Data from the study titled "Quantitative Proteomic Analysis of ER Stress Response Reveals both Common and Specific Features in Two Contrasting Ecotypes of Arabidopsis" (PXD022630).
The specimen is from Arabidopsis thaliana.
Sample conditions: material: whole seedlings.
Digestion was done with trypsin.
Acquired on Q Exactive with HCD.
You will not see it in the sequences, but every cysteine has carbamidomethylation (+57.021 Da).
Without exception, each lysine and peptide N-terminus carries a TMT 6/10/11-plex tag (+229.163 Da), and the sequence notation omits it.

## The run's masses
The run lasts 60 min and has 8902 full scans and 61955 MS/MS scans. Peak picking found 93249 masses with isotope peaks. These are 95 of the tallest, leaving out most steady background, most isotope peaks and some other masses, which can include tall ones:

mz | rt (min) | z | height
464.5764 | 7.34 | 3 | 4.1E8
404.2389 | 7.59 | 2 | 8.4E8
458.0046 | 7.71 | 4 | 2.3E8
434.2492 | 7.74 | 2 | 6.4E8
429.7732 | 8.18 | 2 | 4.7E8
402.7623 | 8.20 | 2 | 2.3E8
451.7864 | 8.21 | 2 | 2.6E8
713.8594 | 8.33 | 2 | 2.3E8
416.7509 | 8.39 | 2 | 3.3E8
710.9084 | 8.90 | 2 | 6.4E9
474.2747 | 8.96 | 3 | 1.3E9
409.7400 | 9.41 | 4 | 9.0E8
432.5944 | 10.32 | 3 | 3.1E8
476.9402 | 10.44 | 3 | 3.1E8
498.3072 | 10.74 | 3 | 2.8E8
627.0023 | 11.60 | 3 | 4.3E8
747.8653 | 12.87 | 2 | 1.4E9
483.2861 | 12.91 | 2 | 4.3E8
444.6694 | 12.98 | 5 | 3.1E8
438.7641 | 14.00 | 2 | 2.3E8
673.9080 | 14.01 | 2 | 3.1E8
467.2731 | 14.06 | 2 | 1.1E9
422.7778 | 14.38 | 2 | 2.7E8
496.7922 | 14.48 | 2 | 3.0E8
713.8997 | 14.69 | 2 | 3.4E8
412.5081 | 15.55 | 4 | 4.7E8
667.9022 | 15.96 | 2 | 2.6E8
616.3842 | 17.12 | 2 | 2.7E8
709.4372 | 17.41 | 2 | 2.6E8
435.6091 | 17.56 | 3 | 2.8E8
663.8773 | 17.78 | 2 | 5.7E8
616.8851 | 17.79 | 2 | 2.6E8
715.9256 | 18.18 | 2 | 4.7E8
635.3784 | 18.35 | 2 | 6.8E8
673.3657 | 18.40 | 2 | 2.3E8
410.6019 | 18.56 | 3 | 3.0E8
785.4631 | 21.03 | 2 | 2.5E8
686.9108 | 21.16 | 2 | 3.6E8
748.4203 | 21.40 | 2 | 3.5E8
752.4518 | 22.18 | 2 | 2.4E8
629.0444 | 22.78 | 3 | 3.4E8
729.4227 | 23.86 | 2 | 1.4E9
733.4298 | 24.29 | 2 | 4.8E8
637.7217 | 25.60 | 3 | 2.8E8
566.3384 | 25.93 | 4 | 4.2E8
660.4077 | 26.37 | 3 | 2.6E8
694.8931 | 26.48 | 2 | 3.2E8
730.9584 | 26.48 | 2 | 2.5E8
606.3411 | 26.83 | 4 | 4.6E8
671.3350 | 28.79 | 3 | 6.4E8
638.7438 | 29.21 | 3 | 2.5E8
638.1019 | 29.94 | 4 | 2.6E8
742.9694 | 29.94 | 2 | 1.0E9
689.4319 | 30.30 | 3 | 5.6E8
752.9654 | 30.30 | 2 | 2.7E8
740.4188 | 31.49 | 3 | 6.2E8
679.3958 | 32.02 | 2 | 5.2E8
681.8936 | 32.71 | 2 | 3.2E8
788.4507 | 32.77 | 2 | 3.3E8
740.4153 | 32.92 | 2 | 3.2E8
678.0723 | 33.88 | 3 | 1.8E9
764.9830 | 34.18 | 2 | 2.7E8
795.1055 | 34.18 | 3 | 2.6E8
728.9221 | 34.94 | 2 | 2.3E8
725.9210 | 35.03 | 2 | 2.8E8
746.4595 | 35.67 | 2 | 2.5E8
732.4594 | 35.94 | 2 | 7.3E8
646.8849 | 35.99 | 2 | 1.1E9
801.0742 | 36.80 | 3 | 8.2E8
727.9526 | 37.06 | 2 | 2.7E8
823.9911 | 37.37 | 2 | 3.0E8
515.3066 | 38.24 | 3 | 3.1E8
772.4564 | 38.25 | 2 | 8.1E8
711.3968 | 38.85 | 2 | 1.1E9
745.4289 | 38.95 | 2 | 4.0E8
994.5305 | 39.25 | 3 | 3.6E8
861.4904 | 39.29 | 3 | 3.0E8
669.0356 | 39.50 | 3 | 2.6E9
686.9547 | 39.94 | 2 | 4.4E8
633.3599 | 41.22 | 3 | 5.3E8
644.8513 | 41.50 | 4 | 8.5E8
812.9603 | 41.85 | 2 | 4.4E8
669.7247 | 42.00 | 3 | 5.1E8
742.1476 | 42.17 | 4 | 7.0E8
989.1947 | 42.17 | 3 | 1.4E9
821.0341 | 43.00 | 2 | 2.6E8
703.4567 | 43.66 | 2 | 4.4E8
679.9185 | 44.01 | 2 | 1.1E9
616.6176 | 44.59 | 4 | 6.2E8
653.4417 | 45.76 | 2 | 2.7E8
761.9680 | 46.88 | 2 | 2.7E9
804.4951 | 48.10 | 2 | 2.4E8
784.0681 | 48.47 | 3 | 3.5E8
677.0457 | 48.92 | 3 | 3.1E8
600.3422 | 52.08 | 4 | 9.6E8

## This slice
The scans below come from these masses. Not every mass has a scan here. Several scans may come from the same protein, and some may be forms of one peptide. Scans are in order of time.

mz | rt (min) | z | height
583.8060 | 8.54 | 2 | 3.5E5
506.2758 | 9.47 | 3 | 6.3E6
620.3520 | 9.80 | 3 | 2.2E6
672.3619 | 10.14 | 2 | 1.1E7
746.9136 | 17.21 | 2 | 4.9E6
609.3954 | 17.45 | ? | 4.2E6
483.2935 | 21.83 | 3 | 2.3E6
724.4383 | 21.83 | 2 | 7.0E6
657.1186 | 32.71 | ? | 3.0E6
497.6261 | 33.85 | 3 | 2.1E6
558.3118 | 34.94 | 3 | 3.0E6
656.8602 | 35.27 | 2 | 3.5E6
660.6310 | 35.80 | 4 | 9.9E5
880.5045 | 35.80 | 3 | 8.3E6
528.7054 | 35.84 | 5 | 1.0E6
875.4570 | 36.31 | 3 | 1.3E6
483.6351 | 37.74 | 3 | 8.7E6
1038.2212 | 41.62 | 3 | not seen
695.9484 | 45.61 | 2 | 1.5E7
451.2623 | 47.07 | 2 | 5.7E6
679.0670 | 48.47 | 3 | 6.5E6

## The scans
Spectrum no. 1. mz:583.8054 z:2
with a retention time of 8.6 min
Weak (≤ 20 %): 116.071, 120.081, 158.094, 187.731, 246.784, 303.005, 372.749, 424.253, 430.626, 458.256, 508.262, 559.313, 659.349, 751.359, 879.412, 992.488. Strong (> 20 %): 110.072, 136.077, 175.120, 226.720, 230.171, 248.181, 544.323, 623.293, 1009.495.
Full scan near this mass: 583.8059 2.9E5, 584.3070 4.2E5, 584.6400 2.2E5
Labelled peaks: -
Top candidate: unknown

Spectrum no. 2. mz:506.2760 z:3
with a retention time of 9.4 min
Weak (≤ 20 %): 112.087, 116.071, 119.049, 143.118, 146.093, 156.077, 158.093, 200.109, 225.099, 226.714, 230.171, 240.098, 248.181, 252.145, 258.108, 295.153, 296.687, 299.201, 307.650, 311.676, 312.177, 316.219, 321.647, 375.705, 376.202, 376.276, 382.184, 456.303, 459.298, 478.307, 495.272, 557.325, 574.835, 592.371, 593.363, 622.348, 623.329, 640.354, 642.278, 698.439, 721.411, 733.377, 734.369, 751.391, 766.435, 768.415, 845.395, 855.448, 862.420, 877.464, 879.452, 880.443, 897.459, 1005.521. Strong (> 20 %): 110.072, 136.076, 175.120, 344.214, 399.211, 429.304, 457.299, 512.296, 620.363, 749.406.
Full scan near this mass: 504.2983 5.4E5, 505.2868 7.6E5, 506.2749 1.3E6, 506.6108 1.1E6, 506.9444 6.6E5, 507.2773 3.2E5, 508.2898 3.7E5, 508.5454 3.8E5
Labelled peaks: imm. Y at 136.076 | b_2 at 457.299 | b_1 at 344.214 | b_3 at 620.363 | y_1 at 175.120 | imm. H at 110.072 | y_3 at 399.211 | y_4 at 512.296 | b_4 at 749.406 | a_2 at 429.304 | y_5 at 640.354 | internal-EQ-H2O at 240.098 | whole tag at 230.171 | y_6-NH3 at 751.391 | y_5-NH3 at 623.329 | y_2 at 312.177 | y_6 at 768.415 | a_3 at 592.371 | b_5 at 877.464 | internal-SH at 225.099 | a_4 at 721.411 | y_3-NH3 at 382.184 | y_2-NH3 at 295.153 | y_7 at 897.459 | y_1-NH3 at 158.093 | y_5-H2O at 622.348 | a_1 at 316.219 | y_7-H2O at 879.452 | y_4-NH3 at 495.272 | b_6 at 1005.521 | y_6-H2O²⁺ at 375.705 | y_3²⁺ at 200.109 | internal-EQ at 258.108 | imm. R-NH3 at 112.087 | y_5-H2O²⁺ at 311.676
Top candidate: NLYEQQLSHR [99%]
From: FGGY carbohydrate kinase domain-containing protein (AXX17_At4g34750, A0A178UXJ4)

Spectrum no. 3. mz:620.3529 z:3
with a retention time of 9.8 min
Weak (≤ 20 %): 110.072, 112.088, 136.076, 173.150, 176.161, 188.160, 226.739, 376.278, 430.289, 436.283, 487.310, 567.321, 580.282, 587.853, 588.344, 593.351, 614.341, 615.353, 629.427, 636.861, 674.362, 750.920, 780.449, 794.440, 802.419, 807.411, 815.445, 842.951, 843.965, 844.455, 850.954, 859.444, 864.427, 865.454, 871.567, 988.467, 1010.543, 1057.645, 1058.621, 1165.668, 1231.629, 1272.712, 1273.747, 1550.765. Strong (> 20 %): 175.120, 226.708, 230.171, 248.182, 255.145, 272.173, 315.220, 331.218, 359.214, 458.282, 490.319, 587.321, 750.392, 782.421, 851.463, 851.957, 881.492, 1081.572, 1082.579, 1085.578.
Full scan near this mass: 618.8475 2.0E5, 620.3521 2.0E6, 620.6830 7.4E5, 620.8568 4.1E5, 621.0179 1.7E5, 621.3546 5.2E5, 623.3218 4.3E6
Labelled peaks: whole tag at 230.171 | b_1 at 359.214 | b_2 at 458.282 | b_3 at 587.321 | y_1 at 175.120 | a_1 at 331.218 | y_2-NH3 at 255.145 | y_3²⁺ at 315.220 | y_2 at 272.173 | a_2 at 430.289 | y_11²⁺ at 750.920 | y_5²⁺ at 436.283 | b_11²⁺ at 842.951 | y_8²⁺ at 593.351 | y_9²⁺ at 636.861 | b_4 at 674.362 | precursor-H2O³⁺ at 614.341 | y_7 at 1057.645 | b_6 at 859.444 | y_5 at 871.567 | b_5 at 802.419 | y_3 at 629.427 | b_10²⁺ at 794.440 | y_9 at 1272.712 | b_7 at 988.467 | imm. R-NH3 at 112.088
Top candidate: EVESQGELEKPR [99%]
From: Protein NRT1/ PTR FAMILY 4.6 (NPF4.6, Q8H157)

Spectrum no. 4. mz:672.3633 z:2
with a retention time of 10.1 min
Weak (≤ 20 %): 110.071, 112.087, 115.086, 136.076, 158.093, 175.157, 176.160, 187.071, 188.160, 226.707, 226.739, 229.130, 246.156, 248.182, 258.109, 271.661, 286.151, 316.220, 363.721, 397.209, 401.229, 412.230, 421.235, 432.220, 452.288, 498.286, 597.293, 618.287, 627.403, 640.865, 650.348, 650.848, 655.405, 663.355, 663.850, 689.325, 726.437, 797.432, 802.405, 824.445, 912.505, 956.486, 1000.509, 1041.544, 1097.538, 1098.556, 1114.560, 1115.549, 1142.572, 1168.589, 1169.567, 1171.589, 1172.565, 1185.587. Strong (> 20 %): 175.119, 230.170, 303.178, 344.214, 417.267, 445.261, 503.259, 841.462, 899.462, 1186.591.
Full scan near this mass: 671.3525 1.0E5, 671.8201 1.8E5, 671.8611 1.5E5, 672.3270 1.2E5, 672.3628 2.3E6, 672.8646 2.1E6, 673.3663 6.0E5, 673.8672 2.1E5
Labelled peaks: y_5 at 503.259 | y_9 at 899.462 | y_1 at 175.119 | b_1 at 344.214 | y_3 at 303.178 | b_6 at 841.462 | b_2 at 445.261 | whole tag at 230.170 | a_2 at 417.267 | y_1-NH3 at 158.093 | b_4 at 655.405 | precursor-NH3²⁺ at 663.850 | y_3-NH3 at 286.151 | y_10 at 1000.509 | a_1 at 316.220 | b_7 at 912.505 | b_5 at 726.437 | precursor-H2O²⁺ at 663.355 | b_8 at 1041.544 | internal-PLAD at 397.209 | internal-ADA at 258.109 | y_6 at 618.287 | y_2-NH3 at 229.130 | y_2 at 246.156 | b_9 at 1098.556 | imm. R-NH3 at 112.087 | y_7 at 689.325 | b_6-NH3 at 824.445 | a_4 at 627.403 | y_8 at 802.405 | internal-AD at 187.071 | y_4 at 432.220 | internal-PLADAE at 597.293
Top candidate: NTPLADAEGAR [99%]
From: Serine/threonine-protein kinase VIK (VIK, Q9XI87)

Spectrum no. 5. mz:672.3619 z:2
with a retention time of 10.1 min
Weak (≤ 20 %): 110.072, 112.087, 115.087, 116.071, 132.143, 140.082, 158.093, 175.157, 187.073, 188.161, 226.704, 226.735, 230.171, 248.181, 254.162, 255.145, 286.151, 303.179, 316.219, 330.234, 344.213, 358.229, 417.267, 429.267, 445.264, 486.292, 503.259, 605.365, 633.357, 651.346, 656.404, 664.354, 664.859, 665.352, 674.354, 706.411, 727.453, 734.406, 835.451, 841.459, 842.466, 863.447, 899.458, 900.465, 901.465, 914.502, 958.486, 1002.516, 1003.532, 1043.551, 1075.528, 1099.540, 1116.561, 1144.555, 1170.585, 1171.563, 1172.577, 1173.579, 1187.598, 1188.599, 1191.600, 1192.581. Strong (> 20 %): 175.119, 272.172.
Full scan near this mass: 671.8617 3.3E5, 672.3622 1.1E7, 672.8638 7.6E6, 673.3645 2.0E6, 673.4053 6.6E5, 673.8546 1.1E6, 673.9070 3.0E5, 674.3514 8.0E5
The same precursor as scan 4 and at about the same time. Shared peaks include that scan's b_1, b_2, b_6, y_1, y_3, y_5 and y_9.
Labelled peaks: y_1 at 175.119 | whole tag at 230.171 | y_5 at 503.259 | b_1 at 344.213 | y_3 at 303.179 | y_1-NH3 at 158.093 | b_2 at 445.264 | a_2 at 417.267 | imm. R-NH3 at 112.087 | y_3-NH3 at 286.151 | b_6 at 841.459 | a_1 at 316.219 | y_9 at 899.458
Top candidate: NTPLADAEGAR [90%]
From: Serine/threonine-protein kinase VIK (VIK, Q9XI87)

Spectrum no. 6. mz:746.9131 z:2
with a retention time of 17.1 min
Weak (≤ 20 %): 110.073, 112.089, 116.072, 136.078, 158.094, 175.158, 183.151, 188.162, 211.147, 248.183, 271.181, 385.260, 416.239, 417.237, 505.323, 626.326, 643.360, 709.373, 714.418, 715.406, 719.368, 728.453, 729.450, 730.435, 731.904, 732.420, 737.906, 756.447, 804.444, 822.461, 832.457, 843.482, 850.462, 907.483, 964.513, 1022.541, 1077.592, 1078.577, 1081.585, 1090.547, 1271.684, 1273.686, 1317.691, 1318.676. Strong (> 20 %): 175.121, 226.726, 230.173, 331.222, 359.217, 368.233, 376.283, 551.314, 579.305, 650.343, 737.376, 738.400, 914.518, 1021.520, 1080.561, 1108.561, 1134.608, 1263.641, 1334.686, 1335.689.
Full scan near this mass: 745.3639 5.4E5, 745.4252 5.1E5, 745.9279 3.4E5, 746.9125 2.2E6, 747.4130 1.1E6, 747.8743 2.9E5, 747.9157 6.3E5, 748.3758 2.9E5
Labelled peaks: whole tag at 230.173 | y_1 at 175.121 | y_12 at 1134.608 | y_3-NH3 at 368.233 | b_5 at 737.376 | b_1 at 359.217 | b_10 at 1108.561 | b_3 at 579.305 | a_1 at 331.222 | a_10 at 1080.561 | a_3 at 551.314 | precursor-NH3²⁺ at 738.400 | b_4 at 650.343 | b_9 at 1021.520 | y_10 at 914.518 | y_7 at 643.360 | precursor-H2O²⁺ at 737.906 | b_2 at 416.239 | internal-PL-CO at 183.151 | y_9 at 843.482 | b_6 at 850.462 | b_7 at 907.483 | b_5-H2O at 719.368 | y_3 at 385.260 | internal-PL at 211.147 | b_8 at 964.513 | b_10-H2O at 1090.547 | y_11 at 1077.592 | y_1-NH3 at 158.094 | imm. R-NH3 at 112.089 | y_11 13C at 1078.577 | y_8 at 756.447 | b_6-H2O at 832.457 | imm. Y at 136.078 | y_2-NH3 at 271.181 | b_9 13C at 1022.541 | b_2 13C at 417.237 | a_5 at 709.373 | a_6 at 822.461
Top candidate: EGYASIGGGSPLR [99%]
From: Ferrochelatase-2, chloroplastic (FC2, O04921)

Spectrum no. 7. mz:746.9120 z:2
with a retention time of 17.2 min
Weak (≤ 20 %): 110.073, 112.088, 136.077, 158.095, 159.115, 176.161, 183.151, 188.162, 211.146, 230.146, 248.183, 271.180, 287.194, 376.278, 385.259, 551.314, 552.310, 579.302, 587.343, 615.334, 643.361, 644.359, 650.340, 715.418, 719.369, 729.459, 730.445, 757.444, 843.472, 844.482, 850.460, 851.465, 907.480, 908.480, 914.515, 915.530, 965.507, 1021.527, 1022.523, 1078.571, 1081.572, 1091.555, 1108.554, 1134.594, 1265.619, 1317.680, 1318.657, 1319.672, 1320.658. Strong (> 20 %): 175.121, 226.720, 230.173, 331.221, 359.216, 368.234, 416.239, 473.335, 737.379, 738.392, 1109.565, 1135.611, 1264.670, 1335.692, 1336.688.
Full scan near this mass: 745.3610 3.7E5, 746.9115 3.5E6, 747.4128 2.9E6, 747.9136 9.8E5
Same precursor as scan 6 and at about the same time. The peaks in common include scan 6's b_9, b_10, y_1, y_3, y_7, y_9, y_10 and y_12.
Labelled peaks: whole tag at 230.173 | y_1 at 175.121 | precursor-NH3²⁺ at 738.392 | y_3-NH3 at 368.234 | a_1 at 331.221 | b_1 at 359.216 | b_5 at 737.379 | b_2 at 416.239 | a_3 at 551.314 | b_4 at 650.340 | b_3 at 579.302 | y_1-NH3 at 158.095 | a_3 13C at 552.310 | imm. Y at 136.077 | b_10 at 1108.554 | y_10 at 914.515 | y_9 at 843.472 | y_3 at 385.259 | y_7 at 643.361 | b_5-H2O at 719.369 | imm. R-NH3 at 112.088 | b_9 at 1021.527 | y_2-NH3 at 271.180 | b_6 13C at 851.465 | b_6 at 850.460 | y_12 at 1134.594 | b_7 at 907.480
Top candidate: EGYASIGGGSPLR [99%]
From: Ferrochelatase-2, chloroplastic (FC2, O04921)

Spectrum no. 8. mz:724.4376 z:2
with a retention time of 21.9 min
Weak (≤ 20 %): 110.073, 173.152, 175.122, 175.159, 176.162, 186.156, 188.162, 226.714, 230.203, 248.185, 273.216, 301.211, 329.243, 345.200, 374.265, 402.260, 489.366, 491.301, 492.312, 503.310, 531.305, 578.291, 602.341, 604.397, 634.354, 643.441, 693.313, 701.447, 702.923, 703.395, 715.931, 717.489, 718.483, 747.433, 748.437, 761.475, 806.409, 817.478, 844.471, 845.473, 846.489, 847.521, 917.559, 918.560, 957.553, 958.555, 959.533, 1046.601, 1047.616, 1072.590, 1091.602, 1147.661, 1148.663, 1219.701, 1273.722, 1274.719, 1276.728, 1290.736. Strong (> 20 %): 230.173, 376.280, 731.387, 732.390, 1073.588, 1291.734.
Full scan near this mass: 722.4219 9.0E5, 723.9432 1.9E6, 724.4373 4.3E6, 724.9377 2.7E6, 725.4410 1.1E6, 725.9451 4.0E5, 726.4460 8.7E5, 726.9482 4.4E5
Labelled peaks: whole tag at 230.173 | y_1 at 376.280 | b_5 at 731.387 | b_1 at 301.211 | b_3 at 531.305 | a_1 at 273.216 | b_4 at 602.341 | y_3 at 604.397 | b_6 at 844.471 | y_2 at 491.301 | precursor-NH3²⁺ at 715.931 | b_8 at 1072.590 | b_2 at 402.260 | a_5 at 703.395 | y_4 at 717.489 | b_7 at 957.553 | a_2 at 374.265 | a_3 at 503.310 | y_2 13C at 492.312 | y_6 at 917.559 | y_7 at 1046.601 | y_8 at 1147.661
Top candidate: ATEAEILDK [99%]
From: NAD(P)-binding Rossmann-fold superfamily protein (At5g15910, Q949S7)

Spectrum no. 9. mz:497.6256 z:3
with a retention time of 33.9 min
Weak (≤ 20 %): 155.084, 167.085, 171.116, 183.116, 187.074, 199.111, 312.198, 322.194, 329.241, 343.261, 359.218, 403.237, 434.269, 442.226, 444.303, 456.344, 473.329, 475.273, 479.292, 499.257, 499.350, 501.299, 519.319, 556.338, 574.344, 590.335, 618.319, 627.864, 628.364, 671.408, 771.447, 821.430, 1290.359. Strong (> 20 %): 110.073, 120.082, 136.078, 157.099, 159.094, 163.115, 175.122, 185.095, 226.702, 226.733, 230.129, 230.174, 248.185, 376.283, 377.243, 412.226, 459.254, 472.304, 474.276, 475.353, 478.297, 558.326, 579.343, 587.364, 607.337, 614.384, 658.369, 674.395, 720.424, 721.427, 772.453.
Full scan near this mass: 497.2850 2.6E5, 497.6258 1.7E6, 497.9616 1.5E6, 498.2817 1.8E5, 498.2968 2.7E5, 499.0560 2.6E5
Labelled peaks: b_3 at 607.337 | whole tag at 230.174 | y_1 at 175.122 | imm. F at 120.082 | y_6 at 674.395 | y_4 at 474.276 | a_3 at 579.343 | y_5 at 587.364 | b_2 at 478.297 | b_4 at 720.424 | b_1 at 377.243 | y_4 13C at 475.273 | y_7 at 771.447 | b_2 13C at 479.292 | y_3 at 403.237
Top candidate: FTELPSIAVER [99%]
From: DEAD-box ATP-dependent RNA helicase 53, mitochondrial (RH53, Q9LUW5)

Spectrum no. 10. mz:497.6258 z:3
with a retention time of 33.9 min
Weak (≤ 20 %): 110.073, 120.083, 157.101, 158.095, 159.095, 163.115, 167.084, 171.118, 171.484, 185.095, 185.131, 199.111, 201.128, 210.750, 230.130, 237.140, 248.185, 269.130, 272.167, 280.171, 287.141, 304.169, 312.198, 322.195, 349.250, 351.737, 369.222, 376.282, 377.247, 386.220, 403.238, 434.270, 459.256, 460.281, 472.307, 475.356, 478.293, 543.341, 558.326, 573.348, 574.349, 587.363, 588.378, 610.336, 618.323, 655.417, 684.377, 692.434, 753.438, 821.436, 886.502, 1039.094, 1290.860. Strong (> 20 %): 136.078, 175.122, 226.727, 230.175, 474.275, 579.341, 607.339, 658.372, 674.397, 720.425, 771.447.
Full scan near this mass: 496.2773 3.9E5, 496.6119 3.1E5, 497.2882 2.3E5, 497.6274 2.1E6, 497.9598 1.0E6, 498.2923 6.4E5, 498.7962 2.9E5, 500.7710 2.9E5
The same precursor as scan 9 and at about the same time. The peaks in common include that scan's b_3, b_4, y_1, y_3, y_4, y_5, y_6 and y_7.
Labelled peaks: b_3 at 607.339 | y_6 at 674.397 | y_1 at 175.122 | y_4 at 474.275 | y_7 at 771.447 | b_4 at 720.425 | whole tag at 230.175 | a_3 at 579.341 | b_2 at 478.293 | imm. F at 120.083 | internal-PS at 185.095 | b_1 at 377.247 | y_5 at 587.363 | a_4 at 692.434 | y_3 at 403.238 | internal-PS-CO at 157.101 | y_1-NH3 at 158.095 | a_1 at 349.250 | internal-SIA at 272.167 | b_2-H2O at 460.281 | y_7-H2O at 753.438 | internal-PSIA at 369.222 | y_2-NH3 at 287.141 | y_2 at 304.169 | b_6-H2O at 886.502 | y_7²⁺ at 386.220 | internal-IA at 185.131 | internal-AV at 171.118 | internal-SI at 201.128 | internal-PS-H2O at 167.084
Top candidate: FTELPSIAVER [99%]
From: DEAD-box ATP-dependent RNA helicase 53, mitochondrial (RH53, Q9LUW5)

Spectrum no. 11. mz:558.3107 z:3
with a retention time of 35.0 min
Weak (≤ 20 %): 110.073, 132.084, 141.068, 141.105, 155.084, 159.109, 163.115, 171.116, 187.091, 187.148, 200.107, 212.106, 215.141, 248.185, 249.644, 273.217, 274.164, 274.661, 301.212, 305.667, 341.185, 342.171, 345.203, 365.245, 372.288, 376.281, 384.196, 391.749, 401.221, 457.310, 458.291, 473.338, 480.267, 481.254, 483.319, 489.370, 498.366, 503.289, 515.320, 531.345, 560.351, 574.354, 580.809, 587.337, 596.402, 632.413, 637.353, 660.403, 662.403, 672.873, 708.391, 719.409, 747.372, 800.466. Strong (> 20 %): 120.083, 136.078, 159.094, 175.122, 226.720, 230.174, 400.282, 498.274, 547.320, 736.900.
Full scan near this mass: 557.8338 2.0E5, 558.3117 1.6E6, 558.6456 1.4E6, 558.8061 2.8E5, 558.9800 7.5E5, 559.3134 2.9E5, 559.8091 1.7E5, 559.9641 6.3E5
Labelled peaks: y_4 at 498.274 | imm. W at 159.094 | b_2 at 400.282 | y_1 at 175.122 | b_3 at 547.320 | whole tag at 230.174 | b_4 at 660.403 | b_3-CH4SO at 483.319 | y_3 at 401.221 | internal-TL-CO at 187.148 | b_1 at 301.212 | a_4 at 632.413 | y_3-NH3 at 384.196 | a_2 at 372.288 | b_4-CH4SO at 596.402 | y_4²⁺ at 249.644 | y_4-H2O at 480.267 | internal-TL at 215.141 | a_1 at 273.217
Top candidate: AVM[+15.9949]LWTLDPPER [99%]
From: Annexin D2 (ANN2, Q9XEE2)

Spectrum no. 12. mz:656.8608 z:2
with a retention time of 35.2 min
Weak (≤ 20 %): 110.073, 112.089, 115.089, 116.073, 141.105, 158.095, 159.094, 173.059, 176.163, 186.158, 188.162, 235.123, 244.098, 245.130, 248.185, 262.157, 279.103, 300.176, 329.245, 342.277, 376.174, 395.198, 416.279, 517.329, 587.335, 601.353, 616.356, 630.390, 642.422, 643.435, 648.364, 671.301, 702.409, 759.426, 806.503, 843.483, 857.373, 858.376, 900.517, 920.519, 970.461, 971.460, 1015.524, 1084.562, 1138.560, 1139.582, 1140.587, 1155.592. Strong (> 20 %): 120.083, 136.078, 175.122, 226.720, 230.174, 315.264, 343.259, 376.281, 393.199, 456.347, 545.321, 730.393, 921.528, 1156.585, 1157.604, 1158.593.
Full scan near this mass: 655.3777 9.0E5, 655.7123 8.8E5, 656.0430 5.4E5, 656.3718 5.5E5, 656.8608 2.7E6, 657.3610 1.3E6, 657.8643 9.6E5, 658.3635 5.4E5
Labelled peaks: whole tag at 230.174 | y_3 at 393.199 | y_1 at 175.122 | b_1 at 343.259 | imm. Y at 136.078 | b_2 at 456.347 | a_1 at 315.264 | imm. W at 159.094 | b_5 at 920.519 | y_1-NH3 at 158.095 | b_3 at 642.422 | y_2-NH3 at 245.130 | imm. R-NH3 at 112.089 | y_7 at 970.461 | y_3-NH3 at 376.174 | y_2 at 262.157 | y_5 at 671.301 | y_6 at 857.373
Top candidate: ILWYDMSR [99%]
From: Protein RISC-INTERACTING CLEARING 3'-5' EXORIBONUCLEASE 1 (RICE1, Q9SF21)

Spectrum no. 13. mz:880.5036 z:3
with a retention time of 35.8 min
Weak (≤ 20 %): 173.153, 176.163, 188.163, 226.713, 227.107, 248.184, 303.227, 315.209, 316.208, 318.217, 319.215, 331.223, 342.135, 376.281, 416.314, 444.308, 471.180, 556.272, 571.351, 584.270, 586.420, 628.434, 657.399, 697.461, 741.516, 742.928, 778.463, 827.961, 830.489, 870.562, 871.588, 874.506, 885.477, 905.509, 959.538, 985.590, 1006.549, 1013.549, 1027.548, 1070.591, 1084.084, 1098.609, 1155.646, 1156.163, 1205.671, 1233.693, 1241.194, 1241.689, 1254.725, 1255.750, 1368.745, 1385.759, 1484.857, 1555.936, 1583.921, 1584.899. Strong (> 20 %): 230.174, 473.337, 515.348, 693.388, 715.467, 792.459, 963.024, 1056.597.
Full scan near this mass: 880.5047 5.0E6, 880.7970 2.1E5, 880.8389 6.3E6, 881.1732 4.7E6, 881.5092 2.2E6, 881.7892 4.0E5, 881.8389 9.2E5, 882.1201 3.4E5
Labelled peaks: y_2 at 473.337 | b_10²⁺ at 693.388 | whole tag at 230.174 | y_7 at 1056.597 | b_15²⁺ at 963.024 | b_12²⁺ at 792.459 | y_4 at 715.467 | b_3 at 515.348 | b_16²⁺ at 1027.548 | b_4 at 628.434 | b_11²⁺ at 742.928 | y_12²⁺ at 827.961 | b_1 at 331.223 | y_8 at 1155.646 | b_5 at 741.516 | b_7 at 985.590 | y_3 at 586.420 | b_6 at 870.562 | b_2 at 444.308 | internal-PEDE at 471.180 | b_12 at 1583.921 | y_5 at 830.489 | y_1 at 376.281 | b_17²⁺ at 1084.084 | y_13²⁺ at 885.477 | internal-PED at 342.135 | y_9 at 1254.725 | b_12 13C at 1584.899 | b_10-NH3 at 1368.745 | internal-PE at 227.107 | b_10 at 1385.759 | y_17²⁺ at 1098.609 | a_1 at 303.227 | precursor-H2O³⁺ at 874.506 | b_8²⁺ at 571.351 | b_11 at 1484.857 | y_4-H2O at 697.461 | b_14²⁺ at 905.509 | a_2 at 416.314 | internal-PEDEL at 584.270 | y_15²⁺ at 1006.549 | y_6 at 959.538
Top candidate: TLAILEDREDVVPEDELPK [99%]
From: AT2G34560 protein (CCP1, B9DGC0)

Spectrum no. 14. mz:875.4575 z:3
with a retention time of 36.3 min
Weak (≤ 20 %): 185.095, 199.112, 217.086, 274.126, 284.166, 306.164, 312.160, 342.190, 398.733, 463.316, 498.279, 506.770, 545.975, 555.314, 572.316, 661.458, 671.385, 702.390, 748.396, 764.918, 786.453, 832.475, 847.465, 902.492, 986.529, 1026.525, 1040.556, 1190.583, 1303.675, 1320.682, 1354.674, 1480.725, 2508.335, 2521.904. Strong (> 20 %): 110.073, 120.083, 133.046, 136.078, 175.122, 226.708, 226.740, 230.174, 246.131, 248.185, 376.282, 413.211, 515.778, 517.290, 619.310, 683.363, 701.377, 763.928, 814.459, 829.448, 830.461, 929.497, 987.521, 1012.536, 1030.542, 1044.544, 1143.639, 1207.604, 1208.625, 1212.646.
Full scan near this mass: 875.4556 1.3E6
Labelled peaks: b_3 at 517.290 | whole tag at 230.174 | y_7 at 829.448 | y_10 at 1044.544 | b_7 at 929.497 | b_5 at 701.377 | b_8-H2O at 1012.536 | y_11 at 1207.604 | b_8 at 1030.542 | y_1 at 175.122 | b_6 at 814.459 | imm. Y at 136.078 | y_7 13C at 830.461 | y_9 at 987.521 | y_5 at 619.310 | b_9 at 1143.639 | internal-IC-CO at 246.131 | internal-PSLD at 413.211 | y_11 13C at 1208.625 | imm. C(cam) at 133.046 | b_5-H2O at 683.363 | b_10 at 1303.675 | y_11-NH3 at 1190.583 | internal-DT at 217.086 | y_13 at 1480.725 | internal-IC at 274.126 | y_12 at 1320.682 | y_2 at 306.164 | y_10-H2O at 1026.525 | b_5 13C at 702.390 | internal-TP at 199.112 | internal-PS at 185.095
Top candidate: ESAPSLDTICLYGGTPIGQQMR selected as M+1 [99%]
From: DEAD-box ATP-dependent RNA helicase 53, mitochondrial (RH53, Q9LUW5) (or a close relative)

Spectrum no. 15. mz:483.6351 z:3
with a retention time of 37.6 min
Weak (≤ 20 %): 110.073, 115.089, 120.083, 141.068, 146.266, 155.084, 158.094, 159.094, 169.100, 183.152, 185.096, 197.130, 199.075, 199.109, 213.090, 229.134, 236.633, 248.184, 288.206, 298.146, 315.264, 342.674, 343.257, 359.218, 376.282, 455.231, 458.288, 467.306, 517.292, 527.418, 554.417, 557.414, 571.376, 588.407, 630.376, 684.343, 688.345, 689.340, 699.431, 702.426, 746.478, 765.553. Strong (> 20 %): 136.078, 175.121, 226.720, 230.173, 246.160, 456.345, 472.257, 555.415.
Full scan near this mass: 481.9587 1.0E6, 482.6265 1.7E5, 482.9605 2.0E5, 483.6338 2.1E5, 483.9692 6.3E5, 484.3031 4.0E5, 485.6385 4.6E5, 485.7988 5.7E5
Labelled peaks: b_3 at 555.415 | y_4 at 472.257 | b_2 at 456.345 | y_2 at 246.160 | y_1 at 175.121 | whole tag at 230.173 | y_6 at 684.343 | b_1 at 343.257 | internal-PD-CO at 185.096 | internal-PD at 213.090 | y_1-NH3 at 158.094 | y_4²⁺ at 236.633 | a_1 at 315.264 | y_4-NH3 at 455.231 | a_3 at 527.418 | b_5 at 765.553 | y_2-NH3 at 229.134 | y_6²⁺ at 342.674 | internal-VP at 197.130 | internal-PEA at 298.146
Top candidate: ILVPLPDPEAR [99%]
From: AT2G34560 protein (CCP1, B9DGC0)

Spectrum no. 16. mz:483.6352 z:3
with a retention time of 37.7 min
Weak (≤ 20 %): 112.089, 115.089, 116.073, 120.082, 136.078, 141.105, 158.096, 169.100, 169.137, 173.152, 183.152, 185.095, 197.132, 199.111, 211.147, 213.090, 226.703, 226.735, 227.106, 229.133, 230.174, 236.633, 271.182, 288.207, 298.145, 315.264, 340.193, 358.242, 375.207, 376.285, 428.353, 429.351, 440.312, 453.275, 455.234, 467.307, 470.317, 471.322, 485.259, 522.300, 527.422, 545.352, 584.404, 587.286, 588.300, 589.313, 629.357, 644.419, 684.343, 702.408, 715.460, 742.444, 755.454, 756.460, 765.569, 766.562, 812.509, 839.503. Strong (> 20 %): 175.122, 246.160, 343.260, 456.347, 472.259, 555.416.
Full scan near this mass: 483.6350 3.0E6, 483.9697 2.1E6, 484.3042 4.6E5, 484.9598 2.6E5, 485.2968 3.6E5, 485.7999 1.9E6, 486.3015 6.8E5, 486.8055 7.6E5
The same precursor as scan 15 and at about the same time. Shared peaks include scan 15's b_1, b_2, b_3, y_1, y_2, y_4, y_4²⁺ and y_6.
Labelled peaks: b_3 at 555.416 | y_4 at 472.259 | b_2 at 456.347 | y_2 at 246.160 | y_1 at 175.122 | b_1 at 343.260 | y_6 at 684.343 | whole tag at 230.174 | internal-PE at 227.106 | internal-PL-CO at 183.152 | internal-PD at 213.090 | internal-PD-CO at 185.095 | y_4-NH3 at 455.234 | a_3 at 527.422 | internal-VP at 197.132 | a_1 at 315.264 | internal-PE-CO at 199.111 | y_1-NH3 at 158.096 | y_4²⁺ at 236.633 | y_5 at 587.286 | internal-VP-CO at 169.137 | internal-PL at 211.147 | internal-PEA at 298.145 | a_2 at 428.353 | y_3 at 375.207 | y_2-NH3 at 229.133 | imm. R-NH3 at 112.089
Top candidate: ILVPLPDPEAR [99%]
From: AT2G34560 protein (CCP1, B9DGC0)

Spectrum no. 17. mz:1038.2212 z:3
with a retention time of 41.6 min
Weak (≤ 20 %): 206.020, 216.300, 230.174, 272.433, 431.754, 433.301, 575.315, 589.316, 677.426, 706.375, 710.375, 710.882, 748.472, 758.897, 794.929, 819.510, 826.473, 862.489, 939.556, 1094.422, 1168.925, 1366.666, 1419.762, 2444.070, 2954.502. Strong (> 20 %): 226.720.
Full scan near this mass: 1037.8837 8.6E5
Labelled peaks: b_5²⁺ at 589.316 | b_7²⁺ 13C at 710.882 | b_7²⁺ at 710.375 | b_3²⁺ at 431.754 | y_2 at 433.301 | y_9-H2O²⁺ at 575.315 | whole tag at 230.174 | y_5 at 748.472 | b_8²⁺ at 758.897 | b_3 at 862.489 | b_7 at 1419.762 | y_4 at 677.426 | y_6 at 819.510
Top candidate: KCDWEIEPAELDFSNAAMIGK selected as M+1 [50%]; KCDWEIEPAELDFSN[+0.9840]AAMIGK [40%]
From: Serine/threonine-protein kinase VIK (VIK, Q9XI87)

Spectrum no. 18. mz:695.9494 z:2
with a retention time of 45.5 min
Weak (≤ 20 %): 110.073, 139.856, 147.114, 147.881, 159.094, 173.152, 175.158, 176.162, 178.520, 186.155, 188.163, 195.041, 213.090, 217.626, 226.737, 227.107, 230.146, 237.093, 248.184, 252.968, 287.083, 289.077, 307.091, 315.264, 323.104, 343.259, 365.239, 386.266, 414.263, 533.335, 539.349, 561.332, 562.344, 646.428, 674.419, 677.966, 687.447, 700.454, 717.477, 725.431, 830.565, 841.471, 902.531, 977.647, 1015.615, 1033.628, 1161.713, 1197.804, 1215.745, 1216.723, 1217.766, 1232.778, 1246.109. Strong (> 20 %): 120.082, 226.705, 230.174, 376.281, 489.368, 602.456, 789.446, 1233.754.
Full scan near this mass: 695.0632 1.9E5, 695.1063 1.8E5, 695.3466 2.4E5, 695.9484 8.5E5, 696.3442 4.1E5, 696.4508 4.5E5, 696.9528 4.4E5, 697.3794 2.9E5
Labelled peaks: whole tag at 230.174 | b_5 at 789.446 | y_1 at 376.281 | y_3 at 602.456 | y_2 at 489.368 | imm. F at 120.082 | b_6 at 902.531 | b_3 at 561.332 | y_4 at 717.477 | b_2 at 414.263 | b_7 at 1015.615 | a_3 at 533.335 | b_4 at 674.419 | y_4-NH3 at 700.454 | y_5 at 830.565 | b_3 13C at 562.344 | y_6 at 977.647 | a_4 at 646.428 | a_2 at 386.266 | precursor-NH3²⁺ at 687.447
Top candidate: PSFLDILK [99%]
From: Serine/threonine-protein kinase VIK (VIK, Q9XI87)

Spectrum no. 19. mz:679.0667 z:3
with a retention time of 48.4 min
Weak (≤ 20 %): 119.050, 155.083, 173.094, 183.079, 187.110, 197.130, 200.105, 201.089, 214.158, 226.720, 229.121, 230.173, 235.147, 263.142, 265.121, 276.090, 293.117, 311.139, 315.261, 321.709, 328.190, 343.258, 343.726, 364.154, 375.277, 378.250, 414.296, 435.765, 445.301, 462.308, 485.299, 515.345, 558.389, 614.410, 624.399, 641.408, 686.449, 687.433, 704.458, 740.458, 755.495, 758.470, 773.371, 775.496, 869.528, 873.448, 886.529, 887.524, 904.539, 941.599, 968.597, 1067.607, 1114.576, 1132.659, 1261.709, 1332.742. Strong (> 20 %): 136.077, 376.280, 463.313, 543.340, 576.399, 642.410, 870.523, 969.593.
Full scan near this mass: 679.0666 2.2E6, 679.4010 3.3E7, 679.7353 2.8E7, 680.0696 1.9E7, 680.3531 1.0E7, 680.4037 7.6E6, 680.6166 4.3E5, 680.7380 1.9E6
Labelled peaks: b_6 at 870.523 | imm. Y at 136.077 | b_7 at 969.593 | y_1 at 376.280 | b_3 at 543.340 | b_5 at 755.495 | whole tag at 230.173 | internal-DL at 229.121 | internal-EA-H2O at 183.079 | b_1 at 343.258 | a_7 at 941.599 | internal-LVD at 328.190 | a_3 at 515.345 | a_1 at 315.261 | internal-EA at 201.089 | internal-EA-CO at 173.094
Top candidate: LEALVDVDLQGNYK [65%]; LEAVLDVDLQGNYK [15%]
From: BRASSINOSTEROID INSENSITIVE 1-associated receptor kinase 1 (BAK1, Q94F62), if the peptide is right

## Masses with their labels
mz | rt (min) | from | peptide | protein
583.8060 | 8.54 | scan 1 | no label | -
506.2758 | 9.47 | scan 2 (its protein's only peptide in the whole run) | NLYEQQLSHR | FGGY carbohydrate kinase domain-containing protein (A0A178UXJ4) (rests on one peptide)
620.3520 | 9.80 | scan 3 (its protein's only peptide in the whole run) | EVESQGELEKPR | NPF4.6 (rests on one peptide)
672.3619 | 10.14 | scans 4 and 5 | NTPLADAEGAR | VIK
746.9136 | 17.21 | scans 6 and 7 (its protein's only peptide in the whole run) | EGYASIGGGSPLR | FC2 (rests on one peptide)
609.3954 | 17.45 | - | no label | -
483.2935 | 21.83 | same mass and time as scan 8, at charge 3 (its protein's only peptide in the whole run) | ATEAEILDK | NAD(P)-binding Rossmann-fold superfamily protein (Q949S7) (rests on one peptide)
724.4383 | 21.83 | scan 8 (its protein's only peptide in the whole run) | ATEAEILDK | NAD(P)-binding Rossmann-fold superfamily protein (Q949S7) (rests on one peptide)
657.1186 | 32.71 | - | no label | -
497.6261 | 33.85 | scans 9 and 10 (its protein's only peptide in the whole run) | FTELPSIAVER | RH53 (rests on one peptide)
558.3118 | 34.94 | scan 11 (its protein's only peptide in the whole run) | AVM[+15.9949]LWTLDPPER | ANN2 (rests on one peptide)
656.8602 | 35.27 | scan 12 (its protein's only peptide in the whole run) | ILWYDMSR | RICE1 (rests on one peptide)
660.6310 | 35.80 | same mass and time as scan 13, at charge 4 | TLAILEDREDVVPEDELPK | CCP1
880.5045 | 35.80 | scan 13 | TLAILEDREDVVPEDELPK | CCP1
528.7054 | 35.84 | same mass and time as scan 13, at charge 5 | TLAILEDREDVVPEDELPK | CCP1
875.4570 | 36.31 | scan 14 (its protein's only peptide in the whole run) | ESAPSLDTICLYGGTPIGQQMR selected as M+1 | RH53 (or a close relative) (rests on one peptide)
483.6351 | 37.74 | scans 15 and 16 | ILVPLPDPEAR | CCP1
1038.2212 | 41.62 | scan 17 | KCDWEIEPAELDFSNAAMIGK selected as M+1 (uncertain) | VIK
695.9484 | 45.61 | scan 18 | PSFLDILK | VIK
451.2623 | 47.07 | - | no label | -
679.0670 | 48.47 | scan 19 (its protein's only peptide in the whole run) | LEALVDVDLQGNYK (uncertain) | BAK1, if the peptide is right (rests on one peptide)

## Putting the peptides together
- Scans 4, 5, 17 and 18: 3 peptides of Serine/threonine-protein kinase VIK (VIK, Q9XI87). These scans cover residues 105-115, 150-170 and 411-418 of its 438 residues.
- Scans 9, 10 and 14: 2 peptides of DEAD-box ATP-dependent RNA helicase 53, mitochondrial (RH53, Q9LUW5). These scans cover residues 200-221 and 471-481 of its 616 residues. 1 of the peptides could also come from a close relative.
- Scans 13, 15 and 16: 2 peptides of AT2G34560 protein (CCP1, B9DGC0). These scans cover residues 276-286 and 335-353 of its 393 residues.